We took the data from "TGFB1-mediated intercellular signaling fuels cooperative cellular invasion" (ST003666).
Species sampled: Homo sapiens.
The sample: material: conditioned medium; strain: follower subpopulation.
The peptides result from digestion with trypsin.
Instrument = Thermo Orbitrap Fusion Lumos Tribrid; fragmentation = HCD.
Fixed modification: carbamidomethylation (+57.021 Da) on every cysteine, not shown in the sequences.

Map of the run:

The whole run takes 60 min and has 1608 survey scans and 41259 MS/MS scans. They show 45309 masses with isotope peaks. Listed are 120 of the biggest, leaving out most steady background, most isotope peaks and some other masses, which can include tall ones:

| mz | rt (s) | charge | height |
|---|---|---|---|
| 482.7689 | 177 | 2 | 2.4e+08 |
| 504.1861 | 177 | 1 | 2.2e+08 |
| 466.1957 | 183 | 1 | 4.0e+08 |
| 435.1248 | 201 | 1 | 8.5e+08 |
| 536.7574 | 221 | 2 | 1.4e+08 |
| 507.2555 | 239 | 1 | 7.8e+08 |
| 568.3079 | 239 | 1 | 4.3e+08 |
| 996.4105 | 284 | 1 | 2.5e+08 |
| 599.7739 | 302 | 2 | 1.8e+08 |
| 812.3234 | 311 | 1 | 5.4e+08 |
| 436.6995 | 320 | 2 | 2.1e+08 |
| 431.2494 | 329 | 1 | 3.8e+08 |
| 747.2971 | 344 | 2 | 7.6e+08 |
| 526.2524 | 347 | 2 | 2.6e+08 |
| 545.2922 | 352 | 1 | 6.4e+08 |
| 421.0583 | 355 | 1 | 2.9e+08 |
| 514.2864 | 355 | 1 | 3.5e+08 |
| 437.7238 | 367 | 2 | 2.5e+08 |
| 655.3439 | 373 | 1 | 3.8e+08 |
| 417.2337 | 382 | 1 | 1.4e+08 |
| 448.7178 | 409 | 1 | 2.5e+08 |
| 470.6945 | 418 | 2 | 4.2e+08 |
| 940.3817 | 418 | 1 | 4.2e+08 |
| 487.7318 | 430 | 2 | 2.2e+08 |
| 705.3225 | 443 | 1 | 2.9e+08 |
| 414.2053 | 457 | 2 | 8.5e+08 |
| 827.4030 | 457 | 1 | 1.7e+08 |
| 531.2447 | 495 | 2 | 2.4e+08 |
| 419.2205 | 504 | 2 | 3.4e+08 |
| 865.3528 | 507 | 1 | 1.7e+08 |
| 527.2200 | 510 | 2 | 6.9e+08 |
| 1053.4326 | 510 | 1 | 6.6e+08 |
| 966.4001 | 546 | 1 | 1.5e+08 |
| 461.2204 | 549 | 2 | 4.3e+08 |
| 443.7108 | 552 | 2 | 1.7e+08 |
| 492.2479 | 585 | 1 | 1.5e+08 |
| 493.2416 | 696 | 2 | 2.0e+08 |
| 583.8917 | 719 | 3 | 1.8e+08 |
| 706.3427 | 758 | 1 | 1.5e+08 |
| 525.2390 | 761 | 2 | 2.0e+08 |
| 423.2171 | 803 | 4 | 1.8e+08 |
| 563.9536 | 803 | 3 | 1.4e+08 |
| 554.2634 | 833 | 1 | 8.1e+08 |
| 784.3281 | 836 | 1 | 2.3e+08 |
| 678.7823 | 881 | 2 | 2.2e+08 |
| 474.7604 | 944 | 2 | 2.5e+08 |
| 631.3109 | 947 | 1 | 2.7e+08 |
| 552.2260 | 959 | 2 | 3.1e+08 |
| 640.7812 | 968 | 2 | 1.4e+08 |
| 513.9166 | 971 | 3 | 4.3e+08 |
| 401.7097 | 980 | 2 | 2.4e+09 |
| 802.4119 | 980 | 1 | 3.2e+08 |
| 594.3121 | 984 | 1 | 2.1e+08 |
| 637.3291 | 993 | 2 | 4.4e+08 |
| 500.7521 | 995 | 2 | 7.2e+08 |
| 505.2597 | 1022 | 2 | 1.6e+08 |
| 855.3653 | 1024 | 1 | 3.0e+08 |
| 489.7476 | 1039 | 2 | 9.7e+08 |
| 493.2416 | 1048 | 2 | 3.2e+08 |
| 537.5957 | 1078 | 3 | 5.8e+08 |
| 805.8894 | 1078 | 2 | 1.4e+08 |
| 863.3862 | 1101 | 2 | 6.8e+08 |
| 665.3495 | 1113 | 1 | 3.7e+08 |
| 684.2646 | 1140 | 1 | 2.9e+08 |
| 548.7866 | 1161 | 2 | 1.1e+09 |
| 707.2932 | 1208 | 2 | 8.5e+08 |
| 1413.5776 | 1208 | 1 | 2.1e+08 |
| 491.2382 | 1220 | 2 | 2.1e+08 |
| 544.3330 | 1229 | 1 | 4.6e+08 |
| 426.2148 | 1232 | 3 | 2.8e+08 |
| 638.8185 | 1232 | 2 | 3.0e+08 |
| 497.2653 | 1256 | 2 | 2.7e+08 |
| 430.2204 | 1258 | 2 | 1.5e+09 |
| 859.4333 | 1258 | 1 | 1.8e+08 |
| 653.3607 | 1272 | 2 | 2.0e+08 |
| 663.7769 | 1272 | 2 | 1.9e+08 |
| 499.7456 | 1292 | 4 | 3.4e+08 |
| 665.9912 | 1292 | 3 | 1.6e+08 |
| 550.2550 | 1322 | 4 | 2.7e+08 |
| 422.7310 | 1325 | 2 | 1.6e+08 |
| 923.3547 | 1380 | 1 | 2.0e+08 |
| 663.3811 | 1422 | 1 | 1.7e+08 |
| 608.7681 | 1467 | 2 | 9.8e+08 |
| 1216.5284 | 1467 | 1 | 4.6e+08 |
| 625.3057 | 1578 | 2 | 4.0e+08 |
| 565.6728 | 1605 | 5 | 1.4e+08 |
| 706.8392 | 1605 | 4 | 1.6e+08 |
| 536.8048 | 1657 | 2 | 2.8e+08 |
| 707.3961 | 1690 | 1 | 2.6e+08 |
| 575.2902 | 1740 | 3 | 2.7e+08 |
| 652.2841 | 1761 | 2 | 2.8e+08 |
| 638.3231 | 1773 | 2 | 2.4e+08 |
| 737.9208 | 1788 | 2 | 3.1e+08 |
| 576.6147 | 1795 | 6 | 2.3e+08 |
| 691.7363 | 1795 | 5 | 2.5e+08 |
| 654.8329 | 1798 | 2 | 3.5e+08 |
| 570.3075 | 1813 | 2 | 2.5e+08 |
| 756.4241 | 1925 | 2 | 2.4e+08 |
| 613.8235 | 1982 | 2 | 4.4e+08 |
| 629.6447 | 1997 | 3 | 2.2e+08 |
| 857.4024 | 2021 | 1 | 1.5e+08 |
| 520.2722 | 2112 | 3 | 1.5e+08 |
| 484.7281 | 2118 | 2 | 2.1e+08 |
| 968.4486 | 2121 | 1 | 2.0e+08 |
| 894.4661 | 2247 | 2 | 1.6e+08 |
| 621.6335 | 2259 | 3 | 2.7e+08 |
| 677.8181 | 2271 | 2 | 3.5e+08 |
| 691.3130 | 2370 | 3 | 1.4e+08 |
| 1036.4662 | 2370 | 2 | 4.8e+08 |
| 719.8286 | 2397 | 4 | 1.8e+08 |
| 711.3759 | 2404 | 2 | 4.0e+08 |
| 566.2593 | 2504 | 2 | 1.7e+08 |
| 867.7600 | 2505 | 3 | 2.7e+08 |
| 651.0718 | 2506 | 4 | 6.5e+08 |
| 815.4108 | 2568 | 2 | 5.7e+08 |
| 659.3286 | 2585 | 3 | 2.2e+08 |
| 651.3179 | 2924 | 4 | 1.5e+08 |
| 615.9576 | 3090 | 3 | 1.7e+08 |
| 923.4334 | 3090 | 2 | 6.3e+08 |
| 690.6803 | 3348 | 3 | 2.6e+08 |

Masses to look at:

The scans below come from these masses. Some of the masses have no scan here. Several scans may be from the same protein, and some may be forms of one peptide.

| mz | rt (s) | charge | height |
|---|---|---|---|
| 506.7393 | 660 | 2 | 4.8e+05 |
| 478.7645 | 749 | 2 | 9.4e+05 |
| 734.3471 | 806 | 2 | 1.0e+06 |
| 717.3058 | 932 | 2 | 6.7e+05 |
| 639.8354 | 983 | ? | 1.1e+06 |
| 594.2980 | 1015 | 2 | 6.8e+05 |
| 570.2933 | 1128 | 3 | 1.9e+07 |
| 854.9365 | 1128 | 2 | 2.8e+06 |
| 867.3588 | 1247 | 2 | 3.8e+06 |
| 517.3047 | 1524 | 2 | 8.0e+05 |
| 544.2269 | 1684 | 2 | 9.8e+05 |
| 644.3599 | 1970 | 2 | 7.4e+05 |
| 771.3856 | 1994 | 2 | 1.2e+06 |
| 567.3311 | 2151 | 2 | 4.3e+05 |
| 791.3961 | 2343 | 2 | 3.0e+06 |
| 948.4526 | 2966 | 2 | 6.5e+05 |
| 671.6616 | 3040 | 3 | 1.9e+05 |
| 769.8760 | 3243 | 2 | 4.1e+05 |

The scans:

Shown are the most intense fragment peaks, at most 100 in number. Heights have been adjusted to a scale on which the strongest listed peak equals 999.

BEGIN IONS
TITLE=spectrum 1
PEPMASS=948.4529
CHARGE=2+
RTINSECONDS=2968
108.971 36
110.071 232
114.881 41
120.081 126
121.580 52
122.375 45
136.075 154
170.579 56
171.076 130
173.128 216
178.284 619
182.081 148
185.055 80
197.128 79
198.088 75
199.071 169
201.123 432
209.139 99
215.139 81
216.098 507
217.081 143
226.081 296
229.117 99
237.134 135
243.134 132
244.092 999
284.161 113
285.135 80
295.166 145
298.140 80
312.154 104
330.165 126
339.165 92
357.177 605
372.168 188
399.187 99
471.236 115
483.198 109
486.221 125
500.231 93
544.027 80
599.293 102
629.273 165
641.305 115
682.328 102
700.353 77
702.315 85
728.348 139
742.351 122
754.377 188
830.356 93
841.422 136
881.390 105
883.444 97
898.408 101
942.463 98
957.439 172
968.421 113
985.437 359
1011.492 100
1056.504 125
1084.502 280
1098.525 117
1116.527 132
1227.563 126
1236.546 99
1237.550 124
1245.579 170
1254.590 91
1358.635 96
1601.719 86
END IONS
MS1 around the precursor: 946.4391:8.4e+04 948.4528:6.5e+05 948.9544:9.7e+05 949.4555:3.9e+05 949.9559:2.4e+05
Shortlist:
* NELEQSFHVTSLTDIY - 90%
Protein: Beta-mannosidase (MANBA, O00462)
Fragment ions: 182.08 = y1 | 295.17 = y2 | 244.09 = b2 | 357.18 = b3 | 486.22 = b4 | 985.44 = b8 | 1084.50 = b9 | 226.08 = b2-H2O | 339.17 = b3-H2O | 216.10 = a2 | 957.44 = a8 | 1056.50 = a9 | 312.15 = int LTD-H2O | 330.17 = int LTD | 372.17 = int SFH | 471.24 = int SFHV | 500.23 = int ELEQ | 110.07 = immonium H | 120.08 = immonium F | 136.08 = immonium Y

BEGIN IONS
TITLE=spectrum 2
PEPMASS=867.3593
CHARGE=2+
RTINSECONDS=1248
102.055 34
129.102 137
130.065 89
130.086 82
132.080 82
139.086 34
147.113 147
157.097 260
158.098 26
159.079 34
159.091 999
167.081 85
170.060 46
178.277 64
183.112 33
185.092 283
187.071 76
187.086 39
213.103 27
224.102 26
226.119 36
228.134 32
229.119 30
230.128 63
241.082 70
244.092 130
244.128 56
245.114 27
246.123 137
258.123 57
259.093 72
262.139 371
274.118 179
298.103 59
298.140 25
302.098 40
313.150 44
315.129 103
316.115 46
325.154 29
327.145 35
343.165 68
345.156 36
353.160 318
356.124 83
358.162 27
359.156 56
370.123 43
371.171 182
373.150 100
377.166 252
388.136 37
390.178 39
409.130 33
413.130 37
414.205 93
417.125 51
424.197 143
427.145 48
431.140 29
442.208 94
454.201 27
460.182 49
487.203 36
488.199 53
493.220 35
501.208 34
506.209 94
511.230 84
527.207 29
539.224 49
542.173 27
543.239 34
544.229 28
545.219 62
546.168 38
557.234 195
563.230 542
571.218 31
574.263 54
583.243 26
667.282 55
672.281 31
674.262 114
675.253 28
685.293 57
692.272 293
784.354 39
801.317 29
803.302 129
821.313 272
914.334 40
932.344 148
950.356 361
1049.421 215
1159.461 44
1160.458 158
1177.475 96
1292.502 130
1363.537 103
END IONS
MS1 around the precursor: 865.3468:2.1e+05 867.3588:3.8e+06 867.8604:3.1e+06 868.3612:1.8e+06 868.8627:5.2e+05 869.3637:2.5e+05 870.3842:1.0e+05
Shortlist:
* PSWADQVEEEGEDDK - 99%
Protein: Eukaryotic translation initiation factor 3 subunit G (EIF3G, O75821)
Fragment ions: 147.11 = y1 | 262.14 = y2 | 377.17 = y3 | 506.21 = y4 | 563.23 = y5 | 692.27 = y6 | 821.31 = y7 | 950.36 = y8 | 1049.42 = y9 | 1177.48 = y10 | 1292.50 = y11 | 1363.54 = y12 | 185.09 = b2 | 371.17 = b3 | 442.21 = b4 | 557.23 = b5 | 685.29 = b6 | 784.35 = b7 | 129.10 = y1-H2O | 130.09 = y1-NH3 | 244.13 = y2-H2O | 245.11 = y2-NH3 | 359.16 = y3-H2O | 488.20 = y4-H2O | 545.22 = y5-H2O | 674.26 = y6-H2O | 803.30 = y7-H2O | 932.34 = y8-H2O | 1160.46 = y10-NH3 | 167.08 = b2-H2O | 353.16 = b3-H2O | 424.20 = b4-H2O | 539.22 = b5-H2O | 667.28 = b6-H2O | 157.10 = a2 | 187.07 = int AD | 228.13 = int QV | 229.12 = int VE | 230.13 = int WA-CO | 241.08 = int EE-H2O | 244.09 = int DQ | 246.12 = int SW-CO | 258.12 = int WA | 259.09 = int EE | 274.12 = int SW | 298.10 = int EEG-H2O | 302.10 = int GED | 315.13 = int ADQ | 316.12 = int EEG | 327.15 = int SWA-H2O | 345.16 = int SWA | 358.16 = int VEE | 370.12 = int EEE-H2O | 373.15 = int WAD | 388.14 = int EEE | 417.13 = int GEDD | 431.14 = int EGED | 460.18 = int SWAD | 487.20 = int VEEE | 501.21 = int WADQ | 102.06 = immonium E | 159.09 = immonium W | 158.10 = a2 M+1

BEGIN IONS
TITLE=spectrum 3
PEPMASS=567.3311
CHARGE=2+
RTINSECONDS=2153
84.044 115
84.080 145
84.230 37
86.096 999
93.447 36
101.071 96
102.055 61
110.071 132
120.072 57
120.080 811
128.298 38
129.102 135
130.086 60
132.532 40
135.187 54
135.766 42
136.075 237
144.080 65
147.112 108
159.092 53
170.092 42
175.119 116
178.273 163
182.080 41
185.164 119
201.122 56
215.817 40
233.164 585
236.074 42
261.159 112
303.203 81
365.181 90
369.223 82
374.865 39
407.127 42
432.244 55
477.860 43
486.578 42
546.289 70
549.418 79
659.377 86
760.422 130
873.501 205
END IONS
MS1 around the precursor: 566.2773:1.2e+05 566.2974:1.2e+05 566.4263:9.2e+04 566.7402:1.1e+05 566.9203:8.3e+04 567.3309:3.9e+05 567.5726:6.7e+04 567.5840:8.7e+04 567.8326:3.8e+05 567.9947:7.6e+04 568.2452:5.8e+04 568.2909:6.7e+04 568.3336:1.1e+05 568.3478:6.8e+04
Shortlist:
* FILTLNEGVK - 99%
Protein: Serine/threonine-protein phosphatase 2A activator (PTPA, Q15257)
Fragment ions: 147.11 = y1 | 303.20 = y3 | 432.24 = y4 | 546.29 = y5 | 659.38 = y6 | 760.42 = y7 | 873.50 = y8 | 261.16 = b2 | 129.10 = y1-H2O | 130.09 = y1-NH3 | 233.16 = a2 | 84.04 = immonium E-H2O | 84.08 = immonium K-NH3 | 86.10 = immonium L/I | 102.06 = immonium E | 120.08 = immonium F

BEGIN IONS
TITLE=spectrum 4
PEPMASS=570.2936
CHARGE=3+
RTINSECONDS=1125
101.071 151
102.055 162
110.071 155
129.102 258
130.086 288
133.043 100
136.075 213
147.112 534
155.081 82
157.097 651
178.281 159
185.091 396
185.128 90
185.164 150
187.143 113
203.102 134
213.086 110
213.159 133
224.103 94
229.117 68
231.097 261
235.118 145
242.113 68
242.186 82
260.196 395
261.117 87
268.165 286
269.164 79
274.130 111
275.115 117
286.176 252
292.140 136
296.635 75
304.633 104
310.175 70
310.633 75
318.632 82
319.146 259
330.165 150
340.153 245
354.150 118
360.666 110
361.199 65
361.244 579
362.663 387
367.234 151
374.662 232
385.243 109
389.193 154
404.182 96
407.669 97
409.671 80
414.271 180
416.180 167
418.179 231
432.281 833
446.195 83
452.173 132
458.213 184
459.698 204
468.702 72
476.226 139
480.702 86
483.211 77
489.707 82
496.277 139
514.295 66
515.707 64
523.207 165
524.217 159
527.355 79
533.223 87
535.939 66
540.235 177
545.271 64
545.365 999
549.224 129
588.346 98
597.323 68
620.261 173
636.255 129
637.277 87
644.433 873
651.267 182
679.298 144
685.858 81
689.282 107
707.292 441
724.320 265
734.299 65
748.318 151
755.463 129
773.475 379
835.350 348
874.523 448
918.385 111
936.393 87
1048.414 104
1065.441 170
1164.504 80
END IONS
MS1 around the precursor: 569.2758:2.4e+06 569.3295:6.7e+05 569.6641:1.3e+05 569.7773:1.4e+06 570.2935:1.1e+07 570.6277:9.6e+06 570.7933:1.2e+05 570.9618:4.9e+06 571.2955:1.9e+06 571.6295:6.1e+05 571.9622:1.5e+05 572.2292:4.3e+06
Shortlist:
* SPGPHCAQTEVIATLK - 99%
Protein: C-X-C motif chemokine 2 (CXCL2, P19875) (or a close relative)
Fragment ions: 147.11 = y1 | 260.20 = y2 | 361.24 = y3 | 432.28 = y4 | 545.37 = y5 | 644.43 = y6 | 773.48 = y7 | 874.52 = y8 | 685.86 = y12++ | 185.09 = b2 | 242.11 = b3 | 476.23 = b5 | 636.26 = b6 | 318.63 = b6++ | 707.29 = b7 | 354.15 = b7++ | 835.35 = b8 | 418.18 = b8++ | 936.39 = b9 | 468.70 = b9++ | 1065.44 = b10 | 533.22 = b10++ | 1164.50 = b11 | 129.10 = y1-H2O | 130.09 = y1-NH3 | 242.19 = y2-H2O | 414.27 = y4-H2O | 527.36 = y5-H2O | 755.46 = y7-H2O | 224.10 = b3-H2O | 458.21 = b5-H2O | 689.28 = b7-H2O | 918.39 = b9-H2O | 459.70 = b9-H2O++ | 1048.41 = b10-NH3 | 524.22 = b10-H2O++ | 157.10 = a2 | 679.30 = a7 | 155.08 = int PG | 185.13 = int IA | 185.16 = int VI-CO | 203.10 = int TE-CO | 213.09 = int TE-H2O | 213.16 = int VI | 229.12 = int EV | 231.10 = int TE | 235.12 = int PH | 268.17 = int IAT-H2O | 286.18 = int IAT | 292.14 = int GPH | 330.17 = int TEV | 385.24 = int VIAT | 389.19 = int PGPH | 452.17 = int GPHC | 549.22 = int PGPHC | 620.26 = int PGPHCA | 101.07 = immonium Q | 102.06 = immonium E | 110.07 = immonium H | 133.04 = immonium C(cam)

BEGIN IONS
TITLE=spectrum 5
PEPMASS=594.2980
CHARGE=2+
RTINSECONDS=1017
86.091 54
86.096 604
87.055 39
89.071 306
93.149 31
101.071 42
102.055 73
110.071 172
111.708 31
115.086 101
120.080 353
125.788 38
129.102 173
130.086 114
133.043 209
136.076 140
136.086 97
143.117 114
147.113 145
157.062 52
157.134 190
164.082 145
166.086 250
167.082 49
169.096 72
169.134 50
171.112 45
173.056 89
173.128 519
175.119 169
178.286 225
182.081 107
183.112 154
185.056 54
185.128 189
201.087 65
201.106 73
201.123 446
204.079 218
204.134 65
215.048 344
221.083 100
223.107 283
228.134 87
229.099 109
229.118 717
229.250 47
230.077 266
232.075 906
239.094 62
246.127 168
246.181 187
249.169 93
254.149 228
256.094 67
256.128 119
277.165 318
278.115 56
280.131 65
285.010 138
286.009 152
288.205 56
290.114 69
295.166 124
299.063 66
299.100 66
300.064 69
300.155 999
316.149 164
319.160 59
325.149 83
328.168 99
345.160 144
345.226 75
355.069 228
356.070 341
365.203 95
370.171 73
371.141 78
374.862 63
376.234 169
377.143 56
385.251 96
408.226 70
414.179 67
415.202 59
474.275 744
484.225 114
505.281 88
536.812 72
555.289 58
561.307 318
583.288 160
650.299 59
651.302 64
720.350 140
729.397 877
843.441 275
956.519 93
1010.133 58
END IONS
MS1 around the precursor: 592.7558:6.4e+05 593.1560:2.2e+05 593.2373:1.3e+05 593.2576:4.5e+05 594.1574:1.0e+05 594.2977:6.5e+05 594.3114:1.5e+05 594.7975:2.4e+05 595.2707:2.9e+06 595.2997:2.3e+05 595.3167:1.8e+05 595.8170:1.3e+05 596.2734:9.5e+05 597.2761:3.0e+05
Shortlist:
* ACLNPASPMVK - 99%
Protein: C-X-C motif chemokine 2 (CXCL2, P19875)
Fragment ions: 147.11 = y1 | 246.18 = y2 | 474.28 = y4 | 561.31 = y5 | 729.40 = y7 | 365.20 = y7++ | 843.44 = y8 | 956.52 = y9 | 232.08 = b2 | 345.16 = b3 | 129.10 = y1-H2O | 130.09 = y1-NH3 | 204.08 = a2 | 256.13 = int PAS | 328.17 = int PMV | 370.17 = int NPAS | 415.20 = int SPMV | 484.23 = int PASPM | 583.29 = int PASPMV | 86.10 = immonium L/I | 87.06 = immonium N | 133.04 = immonium C(cam)

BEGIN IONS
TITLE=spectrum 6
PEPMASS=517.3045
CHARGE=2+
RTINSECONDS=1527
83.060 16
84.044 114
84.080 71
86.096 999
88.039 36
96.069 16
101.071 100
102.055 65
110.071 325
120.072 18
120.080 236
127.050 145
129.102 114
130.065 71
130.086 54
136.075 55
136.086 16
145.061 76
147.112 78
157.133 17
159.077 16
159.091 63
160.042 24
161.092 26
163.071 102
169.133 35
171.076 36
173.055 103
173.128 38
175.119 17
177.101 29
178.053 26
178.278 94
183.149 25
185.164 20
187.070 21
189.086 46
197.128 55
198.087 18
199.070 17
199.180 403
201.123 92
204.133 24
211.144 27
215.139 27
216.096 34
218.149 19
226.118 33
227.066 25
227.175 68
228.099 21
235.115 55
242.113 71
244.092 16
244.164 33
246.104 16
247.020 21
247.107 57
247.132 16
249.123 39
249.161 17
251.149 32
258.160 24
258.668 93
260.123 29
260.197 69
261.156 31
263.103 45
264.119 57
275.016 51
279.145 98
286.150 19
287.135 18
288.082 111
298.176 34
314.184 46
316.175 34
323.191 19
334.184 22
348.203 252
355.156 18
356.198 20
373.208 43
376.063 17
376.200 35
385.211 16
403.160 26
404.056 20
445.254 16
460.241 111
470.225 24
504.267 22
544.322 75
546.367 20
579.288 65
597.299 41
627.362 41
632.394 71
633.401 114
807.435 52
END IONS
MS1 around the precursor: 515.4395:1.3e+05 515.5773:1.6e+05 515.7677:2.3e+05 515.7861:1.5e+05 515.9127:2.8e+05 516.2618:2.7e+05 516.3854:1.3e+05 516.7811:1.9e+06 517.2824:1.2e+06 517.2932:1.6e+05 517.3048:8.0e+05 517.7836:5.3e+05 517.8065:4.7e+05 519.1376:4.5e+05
Shortlist:
* LLPIHPVTSG - 50%
Protein: Serine/threonine-protein phosphatase 2A activator (PTPA, Q15257), if the peptide is right
Fragment ions: 163.07 = y2 | 264.12 = y3 | 460.24 = y5 | 597.30 = y6 | 807.44 = y8 | 227.18 = b2 | 145.06 = y2-H2O | 579.29 = y6-H2O | 199.18 = a2 | 298.18 = int PVT | 334.18 = int HPV | 348.20 = int PIH | 445.25 = int PIHP | 544.32 = int PIHPV | 86.10 = immonium L/I | 110.07 = immonium H

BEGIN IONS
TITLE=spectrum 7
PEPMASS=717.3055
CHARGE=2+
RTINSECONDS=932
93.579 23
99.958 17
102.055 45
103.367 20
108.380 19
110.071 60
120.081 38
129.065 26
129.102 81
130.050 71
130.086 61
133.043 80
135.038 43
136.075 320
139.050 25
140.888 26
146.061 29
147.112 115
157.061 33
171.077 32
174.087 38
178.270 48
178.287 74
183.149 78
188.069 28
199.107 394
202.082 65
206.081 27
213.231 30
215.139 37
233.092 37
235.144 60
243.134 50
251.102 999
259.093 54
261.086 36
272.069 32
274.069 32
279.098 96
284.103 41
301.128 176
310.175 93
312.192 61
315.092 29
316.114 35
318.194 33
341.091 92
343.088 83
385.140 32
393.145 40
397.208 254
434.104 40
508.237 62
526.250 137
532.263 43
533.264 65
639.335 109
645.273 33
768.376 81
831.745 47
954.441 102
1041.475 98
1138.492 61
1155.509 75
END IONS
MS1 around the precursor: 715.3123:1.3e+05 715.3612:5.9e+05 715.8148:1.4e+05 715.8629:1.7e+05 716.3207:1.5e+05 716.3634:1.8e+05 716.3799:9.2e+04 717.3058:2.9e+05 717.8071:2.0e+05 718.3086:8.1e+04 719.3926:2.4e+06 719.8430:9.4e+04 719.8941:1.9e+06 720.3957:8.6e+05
Shortlist:
* DYNSGEELESYK - 99%
Protein: Serine-threonine kinase receptor-associated protein (STRAP, Q9Y3F4)
Fragment ions: 147.11 = y1 | 310.18 = y2 | 397.21 = y3 | 526.25 = y4 | 639.34 = y5 | 768.38 = y6 | 954.44 = y8 | 1041.48 = y9 | 1155.51 = y10 | 279.10 = b2 | 393.15 = b3 | 129.10 = y1-H2O | 130.09 = y1-NH3 | 508.24 = y4-H2O | 1138.49 = y10-NH3 | 261.09 = b2-H2O | 251.10 = a2 | 174.09 = int NS-CO | 202.08 = int NS | 215.14 = int EL-CO | 243.13 = int EL | 259.09 = int EE | 316.11 = int GEE | 102.06 = immonium E | 136.08 = immonium Y

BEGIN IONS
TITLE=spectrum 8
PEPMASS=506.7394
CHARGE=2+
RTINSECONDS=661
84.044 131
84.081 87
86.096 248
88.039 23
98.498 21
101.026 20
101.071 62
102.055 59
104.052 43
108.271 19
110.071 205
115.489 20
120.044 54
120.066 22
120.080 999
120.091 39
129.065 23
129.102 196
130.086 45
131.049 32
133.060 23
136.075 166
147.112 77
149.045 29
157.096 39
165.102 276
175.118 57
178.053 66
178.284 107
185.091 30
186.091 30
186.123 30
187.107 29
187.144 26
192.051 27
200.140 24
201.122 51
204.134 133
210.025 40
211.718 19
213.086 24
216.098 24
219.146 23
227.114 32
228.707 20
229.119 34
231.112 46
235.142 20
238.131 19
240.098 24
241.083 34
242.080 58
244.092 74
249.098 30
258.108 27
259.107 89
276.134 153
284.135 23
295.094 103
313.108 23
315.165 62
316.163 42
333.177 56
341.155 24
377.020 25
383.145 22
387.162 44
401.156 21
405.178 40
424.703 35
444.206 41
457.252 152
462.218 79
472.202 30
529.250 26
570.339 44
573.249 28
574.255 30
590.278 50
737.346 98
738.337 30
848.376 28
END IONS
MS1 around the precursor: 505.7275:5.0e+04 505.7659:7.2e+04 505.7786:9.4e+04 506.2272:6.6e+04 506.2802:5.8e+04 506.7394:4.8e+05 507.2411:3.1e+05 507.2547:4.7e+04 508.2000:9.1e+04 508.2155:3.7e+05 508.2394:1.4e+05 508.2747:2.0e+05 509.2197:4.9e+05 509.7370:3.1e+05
Shortlist:
* FQFQEEGK - 99%
Protein: Actin-related protein 2/3 complex subunit 2 (ARPC2, O15144)
Fragment ions: 147.11 = y1 | 204.13 = y2 | 333.18 = y3 | 462.22 = y4 | 590.28 = y5 | 737.35 = y6 | 276.13 = b2 | 129.10 = y1-H2O | 130.09 = y1-NH3 | 186.12 = y2-H2O | 187.11 = y2-NH3 | 315.17 = y3-H2O | 444.21 = y4-H2O | 573.25 = y5-NH3 | 848.38 = y7-NH3 | 259.11 = b2-NH3 | 405.18 = int FQE | 84.04 = immonium E-H2O | 84.08 = immonium K-NH3 | 101.07 = immonium Q | 102.06 = immonium E | 120.08 = immonium F

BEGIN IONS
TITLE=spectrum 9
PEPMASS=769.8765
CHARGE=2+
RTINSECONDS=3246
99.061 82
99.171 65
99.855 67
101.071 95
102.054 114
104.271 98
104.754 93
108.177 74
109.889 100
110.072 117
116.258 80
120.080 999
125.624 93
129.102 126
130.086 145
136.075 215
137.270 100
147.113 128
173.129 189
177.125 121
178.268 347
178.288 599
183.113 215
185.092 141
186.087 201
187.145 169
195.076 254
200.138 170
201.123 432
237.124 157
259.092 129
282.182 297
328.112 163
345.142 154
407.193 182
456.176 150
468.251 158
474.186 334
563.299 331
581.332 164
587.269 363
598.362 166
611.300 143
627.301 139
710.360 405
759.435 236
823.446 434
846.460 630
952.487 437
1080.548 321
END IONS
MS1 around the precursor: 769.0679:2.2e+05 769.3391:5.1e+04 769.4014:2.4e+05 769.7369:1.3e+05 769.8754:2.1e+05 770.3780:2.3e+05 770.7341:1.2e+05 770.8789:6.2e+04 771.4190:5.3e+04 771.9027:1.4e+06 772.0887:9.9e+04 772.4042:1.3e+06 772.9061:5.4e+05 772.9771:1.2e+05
Shortlist:
* ETDLQELFRPFGS - 99%
Protein: Eukaryotic translation initiation factor 3 subunit G (EIF3G, O75821)
Fragment ions: 407.19 = y4 | 563.30 = y5 | 710.36 = y6 | 823.45 = y7 | 952.49 = y8 | 1080.55 = y9 | 587.27 = b5 | 328.11 = b3-H2O | 102.05 = a1 | 101.07 = immonium Q | 120.08 = immonium F

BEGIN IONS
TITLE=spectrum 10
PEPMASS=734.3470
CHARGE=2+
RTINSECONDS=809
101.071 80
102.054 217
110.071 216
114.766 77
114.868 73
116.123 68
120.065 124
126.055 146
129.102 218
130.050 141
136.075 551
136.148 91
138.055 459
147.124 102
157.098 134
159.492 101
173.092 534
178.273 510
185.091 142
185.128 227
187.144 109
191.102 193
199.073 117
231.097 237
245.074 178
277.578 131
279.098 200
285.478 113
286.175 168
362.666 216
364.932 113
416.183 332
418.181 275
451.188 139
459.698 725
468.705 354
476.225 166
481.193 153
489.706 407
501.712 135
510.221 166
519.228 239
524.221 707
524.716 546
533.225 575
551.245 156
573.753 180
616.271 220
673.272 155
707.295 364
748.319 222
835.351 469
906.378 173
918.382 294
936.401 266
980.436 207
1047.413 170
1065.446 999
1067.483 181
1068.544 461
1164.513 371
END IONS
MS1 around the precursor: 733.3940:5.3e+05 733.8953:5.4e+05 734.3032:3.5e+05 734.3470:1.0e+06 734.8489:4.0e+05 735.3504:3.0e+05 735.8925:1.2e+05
Relative to scan 4, this peptide measures about 241.18 Da lighter. The peaks in common include scan 4's b7, b8, b8++, b9, b9++, b10, b10++ and b11. Moved by the same mass: scan 4's y3 to 120.07 (y1 here), y4 to 191.10 (y2 here).
Shortlist:
* SPGPHCAQTEVIAT - 99%
Protein: C-X-C motif chemokine 2 (CXCL2, P19875) (or a close relative)
Fragment ions: 120.07 = y1 | 191.10 = y2 | 185.09 = b2 | 476.23 = b5 | 707.30 = b7 | 835.35 = b8 | 418.18 = b8++ | 936.40 = b9 | 468.71 = b9++ | 1065.45 = b10 | 533.23 = b10++ | 1164.51 = b11 | 102.05 = y1-H2O | 173.09 = y2-H2O | 286.18 = y3-H2O | 918.38 = b9-H2O | 459.70 = b9-H2O++ | 524.22 = b10-H2O++ | 524.72 = b10-NH3++ | 573.75 = b11-H2O++ | 157.10 = a2 | 185.13 = int IA | 231.10 = int TE | 101.07 = immonium Q | 110.07 = immonium H

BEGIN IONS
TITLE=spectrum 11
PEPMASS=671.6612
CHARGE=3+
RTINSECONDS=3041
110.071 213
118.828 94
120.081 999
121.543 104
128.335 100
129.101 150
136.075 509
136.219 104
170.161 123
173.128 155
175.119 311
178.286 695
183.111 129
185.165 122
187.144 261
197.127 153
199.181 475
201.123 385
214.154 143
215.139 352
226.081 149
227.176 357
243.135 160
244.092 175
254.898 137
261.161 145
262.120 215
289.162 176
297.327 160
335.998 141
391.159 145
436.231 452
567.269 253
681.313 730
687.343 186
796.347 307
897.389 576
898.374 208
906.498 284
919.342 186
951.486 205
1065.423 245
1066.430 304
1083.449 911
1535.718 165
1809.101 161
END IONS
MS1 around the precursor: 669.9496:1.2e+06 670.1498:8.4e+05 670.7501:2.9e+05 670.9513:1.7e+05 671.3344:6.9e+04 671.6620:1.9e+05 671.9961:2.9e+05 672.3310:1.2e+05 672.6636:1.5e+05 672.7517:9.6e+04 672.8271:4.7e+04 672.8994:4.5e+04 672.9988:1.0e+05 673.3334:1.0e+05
Shortlist:
* ILFNEVTIGETDNMFNR - 99%
Protein: Beta-mannosidase (MANBA, O00462)
Fragment ions: 175.12 = y1 | 289.16 = y2 | 436.23 = y3 | 567.27 = y4 | 681.31 = y5 | 796.35 = y6 | 897.39 = y7 | 1083.45 = y9 | 227.18 = b2 | 1066.43 = y9-NH3 | 199.18 = a2 | 173.13 = int VT-CO | 187.14 = int TI-CO | 197.13 = int TI-H2O | 201.12 = int VT | 215.14 = int TI | 226.08 = int NE-H2O | 244.09 = int NE | 261.16 = int LF | 262.12 = int FN | 391.16 = int FNE | 120.08 = immonium F

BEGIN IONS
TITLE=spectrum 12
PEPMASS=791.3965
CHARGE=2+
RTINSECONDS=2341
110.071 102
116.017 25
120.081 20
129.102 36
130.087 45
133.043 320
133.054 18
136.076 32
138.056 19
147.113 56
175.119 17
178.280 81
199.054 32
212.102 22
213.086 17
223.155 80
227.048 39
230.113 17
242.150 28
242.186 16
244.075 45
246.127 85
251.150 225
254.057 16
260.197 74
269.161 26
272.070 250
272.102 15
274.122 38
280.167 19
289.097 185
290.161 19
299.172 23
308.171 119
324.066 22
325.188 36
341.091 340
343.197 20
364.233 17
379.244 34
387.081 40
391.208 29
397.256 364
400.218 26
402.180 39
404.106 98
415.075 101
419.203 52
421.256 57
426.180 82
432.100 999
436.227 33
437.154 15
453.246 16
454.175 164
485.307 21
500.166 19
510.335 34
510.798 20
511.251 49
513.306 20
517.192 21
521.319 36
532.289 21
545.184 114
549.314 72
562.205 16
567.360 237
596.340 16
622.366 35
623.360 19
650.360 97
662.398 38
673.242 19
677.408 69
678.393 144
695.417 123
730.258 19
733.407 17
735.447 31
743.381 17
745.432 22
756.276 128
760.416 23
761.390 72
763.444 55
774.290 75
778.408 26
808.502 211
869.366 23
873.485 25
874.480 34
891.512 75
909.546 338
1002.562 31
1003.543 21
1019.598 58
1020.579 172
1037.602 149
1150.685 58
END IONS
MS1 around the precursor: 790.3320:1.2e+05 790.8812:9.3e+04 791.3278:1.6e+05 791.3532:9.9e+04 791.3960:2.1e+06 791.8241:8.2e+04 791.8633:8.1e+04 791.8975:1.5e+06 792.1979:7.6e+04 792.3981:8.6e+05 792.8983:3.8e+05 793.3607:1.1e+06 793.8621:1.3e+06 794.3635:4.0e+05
Shortlist:
* CQ(-nh3)CLQTLQGIHLK - 75%
Protein: C-X-C motif chemokine 2 (CXCL2, P19875) (or a close relative), if the peptide is right
Fragment ions: 147.11 = y1 | 260.20 = y2 | 397.26 = y3 | 510.34 = y4 | 567.36 = y5 | 695.42 = y6 | 808.50 = y7 | 909.55 = y8 | 1037.60 = y9 | 1150.69 = y10 | 272.07 = b2 | 432.10 = b3 | 545.18 = b4 | 673.24 = b5 | 774.29 = b6 | 129.10 = y1-H2O | 130.09 = y1-NH3 | 242.19 = y2-H2O | 379.24 = y3-H2O | 678.39 = y6-NH3 | 1019.60 = y9-H2O | 1020.58 = y9-NH3 | 510.80 = y9-NH3++ | 254.06 = b2-H2O | 415.08 = b3-NH3 | 756.28 = b6-H2O | 869.37 = b7-H2O | 133.04 = a1 | 244.08 = a2 | 404.11 = a3 | 517.19 = a4 | 212.10 = int QT-H2O | 223.16 = int IH-CO | 230.11 = int QT | 242.15 = int LQ | 246.13 = int CL-CO | 251.15 = int IH | 274.12 = int CL | 299.17 = int LQG | 308.17 = int GIH | 325.19 = int LQT-H2O | 343.20 = int LQT | 364.23 = int IHL | 400.22 = int TLQG | 402.18 = int CLQ | 421.26 = int GIHL | 436.23 = int QGIH | 110.07 = immonium H

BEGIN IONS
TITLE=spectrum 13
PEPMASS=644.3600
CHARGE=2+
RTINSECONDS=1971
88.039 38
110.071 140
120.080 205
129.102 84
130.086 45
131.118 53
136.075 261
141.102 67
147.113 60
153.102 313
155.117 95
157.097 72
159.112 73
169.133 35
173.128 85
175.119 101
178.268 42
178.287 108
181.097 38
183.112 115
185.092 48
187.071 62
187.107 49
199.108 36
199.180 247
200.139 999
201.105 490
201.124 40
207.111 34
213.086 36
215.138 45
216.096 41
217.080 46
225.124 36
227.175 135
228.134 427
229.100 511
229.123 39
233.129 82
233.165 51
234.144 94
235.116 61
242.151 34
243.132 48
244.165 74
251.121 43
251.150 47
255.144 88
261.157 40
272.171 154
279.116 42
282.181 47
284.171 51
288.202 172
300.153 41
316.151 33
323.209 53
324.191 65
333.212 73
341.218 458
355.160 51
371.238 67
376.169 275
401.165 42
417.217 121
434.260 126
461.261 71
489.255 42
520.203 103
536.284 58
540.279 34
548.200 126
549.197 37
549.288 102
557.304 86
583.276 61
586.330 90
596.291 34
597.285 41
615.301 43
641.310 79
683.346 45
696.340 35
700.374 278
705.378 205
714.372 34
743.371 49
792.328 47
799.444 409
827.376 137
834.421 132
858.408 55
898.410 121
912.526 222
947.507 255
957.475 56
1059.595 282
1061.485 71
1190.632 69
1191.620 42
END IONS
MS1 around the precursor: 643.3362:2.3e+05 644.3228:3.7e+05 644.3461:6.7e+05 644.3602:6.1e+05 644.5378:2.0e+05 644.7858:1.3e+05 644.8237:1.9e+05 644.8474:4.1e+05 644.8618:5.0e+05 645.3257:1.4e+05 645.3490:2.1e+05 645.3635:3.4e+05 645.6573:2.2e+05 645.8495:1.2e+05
Shortlist:
* NLILEGVDTVSK - 99%
Protein: Beta-mannosidase (MANBA, O00462)
Fragment ions: 147.11 = y1 | 234.14 = y2 | 333.21 = y3 | 434.26 = y4 | 549.29 = y5 | 705.38 = y7 | 834.42 = y8 | 947.51 = y9 | 228.13 = b2 | 341.22 = b3 | 129.10 = y1-H2O | 130.09 = y1-NH3 | 323.21 = b3-H2O | 324.19 = b3-NH3 | 200.14 = a2 | 300.15 = int LEG | 316.15 = int VDT | 401.17 = int EGVD | 88.04 = immonium D

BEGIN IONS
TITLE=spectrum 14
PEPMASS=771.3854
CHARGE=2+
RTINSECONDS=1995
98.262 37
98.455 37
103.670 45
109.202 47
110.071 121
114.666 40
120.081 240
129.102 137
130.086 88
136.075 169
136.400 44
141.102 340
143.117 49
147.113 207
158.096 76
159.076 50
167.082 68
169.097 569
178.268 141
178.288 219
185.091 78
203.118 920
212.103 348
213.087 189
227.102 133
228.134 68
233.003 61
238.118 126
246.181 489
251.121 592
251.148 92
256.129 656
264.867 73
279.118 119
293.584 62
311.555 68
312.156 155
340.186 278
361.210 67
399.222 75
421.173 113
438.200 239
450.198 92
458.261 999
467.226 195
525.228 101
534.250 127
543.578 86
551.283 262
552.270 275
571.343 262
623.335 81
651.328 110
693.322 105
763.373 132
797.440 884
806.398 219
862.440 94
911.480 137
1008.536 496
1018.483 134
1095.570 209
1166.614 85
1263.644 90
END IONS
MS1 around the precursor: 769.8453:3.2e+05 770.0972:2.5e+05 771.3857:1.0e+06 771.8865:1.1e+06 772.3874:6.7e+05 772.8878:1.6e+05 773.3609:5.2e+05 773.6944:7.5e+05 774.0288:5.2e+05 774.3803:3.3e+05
Shortlist:
* FMPASPNPELPDVK - 99%
Protein: Vitamin D-binding protein (GC, Q3MHN5, Bos taurus), a common contaminant
Fragment ions: 147.11 = y1 | 246.18 = y2 | 361.21 = y3 | 458.26 = y4 | 571.34 = y5 | 797.44 = y7 | 399.22 = y7++ | 911.48 = y8 | 1008.54 = y9 | 1095.57 = y10 | 1166.61 = y11 | 1263.64 = y12 | 279.12 = b2 | 129.10 = y1-H2O | 130.09 = y1-NH3 | 623.34 = y12-H2O++ | 251.12 = a2 | 238.12 = int PAS-H2O | 256.13 = int PAS | 312.16 = int PDV | 340.19 = int PEL | 438.20 = int PNPE | 467.23 = int PASPN | 551.28 = int PNPEL | 552.27 = int PELPD | 120.08 = immonium F

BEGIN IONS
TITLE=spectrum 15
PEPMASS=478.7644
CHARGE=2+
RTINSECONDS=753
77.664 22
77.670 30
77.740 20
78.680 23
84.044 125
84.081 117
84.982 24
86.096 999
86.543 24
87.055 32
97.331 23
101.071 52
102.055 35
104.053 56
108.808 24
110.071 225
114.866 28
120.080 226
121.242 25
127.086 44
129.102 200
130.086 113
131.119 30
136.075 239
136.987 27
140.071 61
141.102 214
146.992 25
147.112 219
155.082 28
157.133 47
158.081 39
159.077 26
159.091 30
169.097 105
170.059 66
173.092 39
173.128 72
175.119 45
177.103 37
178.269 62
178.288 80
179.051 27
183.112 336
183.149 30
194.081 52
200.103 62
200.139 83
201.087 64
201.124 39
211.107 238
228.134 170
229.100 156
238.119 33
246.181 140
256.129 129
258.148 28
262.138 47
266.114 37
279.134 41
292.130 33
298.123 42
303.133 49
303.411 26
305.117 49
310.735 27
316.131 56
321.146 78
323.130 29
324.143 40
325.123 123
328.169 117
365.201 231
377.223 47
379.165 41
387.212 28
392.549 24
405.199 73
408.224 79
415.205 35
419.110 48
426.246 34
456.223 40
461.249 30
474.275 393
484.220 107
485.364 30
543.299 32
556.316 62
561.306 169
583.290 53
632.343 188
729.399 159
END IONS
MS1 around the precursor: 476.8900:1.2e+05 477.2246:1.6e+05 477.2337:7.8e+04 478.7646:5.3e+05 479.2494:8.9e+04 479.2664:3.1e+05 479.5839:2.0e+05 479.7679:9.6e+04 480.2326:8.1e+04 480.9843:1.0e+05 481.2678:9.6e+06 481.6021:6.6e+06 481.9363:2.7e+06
Against scan 5, the neutral mass is about 231.07 Da lighter. Recurring here: that scan's y1, y2, y4, y5, y7 and y7++.
Shortlist:
* LNPASPMVK - 99%
Protein: C-X-C motif chemokine 2 (CXCL2, P19875)
Fragment ions: 147.11 = y1 | 246.18 = y2 | 377.22 = y3 | 474.28 = y4 | 561.31 = y5 | 632.34 = y6 | 729.40 = y7 | 365.20 = y7++ | 228.13 = b2 | 129.10 = y1-H2O | 130.09 = y1-NH3 | 543.30 = y5-H2O | 211.11 = b2-NH3 | 200.14 = a2 | 238.12 = int PAS-H2O | 256.13 = int PAS | 298.12 = int SPM-H2O | 316.13 = int SPM | 328.17 = int PMV | 484.22 = int PASPM | 583.29 = int PASPMV | 84.08 = immonium K-NH3 | 86.10 = immonium L/I | 87.06 = immonium N | 104.05 = immonium M

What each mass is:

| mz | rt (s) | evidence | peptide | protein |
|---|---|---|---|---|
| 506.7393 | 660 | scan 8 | FQFQEEGK | ARPC2 |
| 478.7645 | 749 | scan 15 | LNPASPMVK | CXCL2 |
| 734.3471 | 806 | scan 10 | SPGPHCAQTEVIAT | CXCL2 (or a close relative) |
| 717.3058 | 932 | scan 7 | DYNSGEELESYK | STRAP |
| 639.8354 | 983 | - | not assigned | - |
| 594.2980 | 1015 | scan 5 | ACLNPASPMVK | CXCL2 |
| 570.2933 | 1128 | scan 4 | SPGPHCAQTEVIATLK | CXCL2 (or a close relative) |
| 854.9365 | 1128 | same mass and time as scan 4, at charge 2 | SPGPHCAQTEVIATLK | CXCL2 (or a close relative) |
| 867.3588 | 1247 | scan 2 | PSWADQVEEEGEDDK | EIF3G |
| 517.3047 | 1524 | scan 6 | LLPIHPVTSG (only a guess) | PTPA, if the peptide is right |
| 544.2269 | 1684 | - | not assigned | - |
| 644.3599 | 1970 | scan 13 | NLILEGVDTVSK | MANBA |
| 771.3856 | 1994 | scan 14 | FMPASPNPELPDVK | GC of Bos taurus, a contaminant |
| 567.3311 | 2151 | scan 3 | FILTLNEGVK | PTPA |
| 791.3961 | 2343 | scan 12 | CQ(-nh3)CLQTLQGIHLK (uncertain) | CXCL2 (or a close relative), if the peptide is right |
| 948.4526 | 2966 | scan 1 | NELEQSFHVTSLTDIY | MANBA |
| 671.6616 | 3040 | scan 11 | ILFNEVTIGETDNMFNR | MANBA |
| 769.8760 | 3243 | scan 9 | ETDLQELFRPFGS | EIF3G |

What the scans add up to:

- Scans 1, 11 and 13: 3 peptides of Beta-mannosidase (MANBA, O00462). These scans cover residues 97-125 and 864-879 of its 879 residues.
- Scans 2 and 9: 2 peptides of Eukaryotic translation initiation factor 3 subunit G (EIF3G, O75821). These scans cover residues 10-24 and 252-264 of its 320 residues.
- Scans 4, 5, 10 and 15: 4 peptides of C-X-C motif chemokine 2 (CXCL2, P19875). These scans cover residues 64-79 and 84-94 of its 107 residues. 2 of the peptides could also come from a close relative. Scan 12 may belong here too.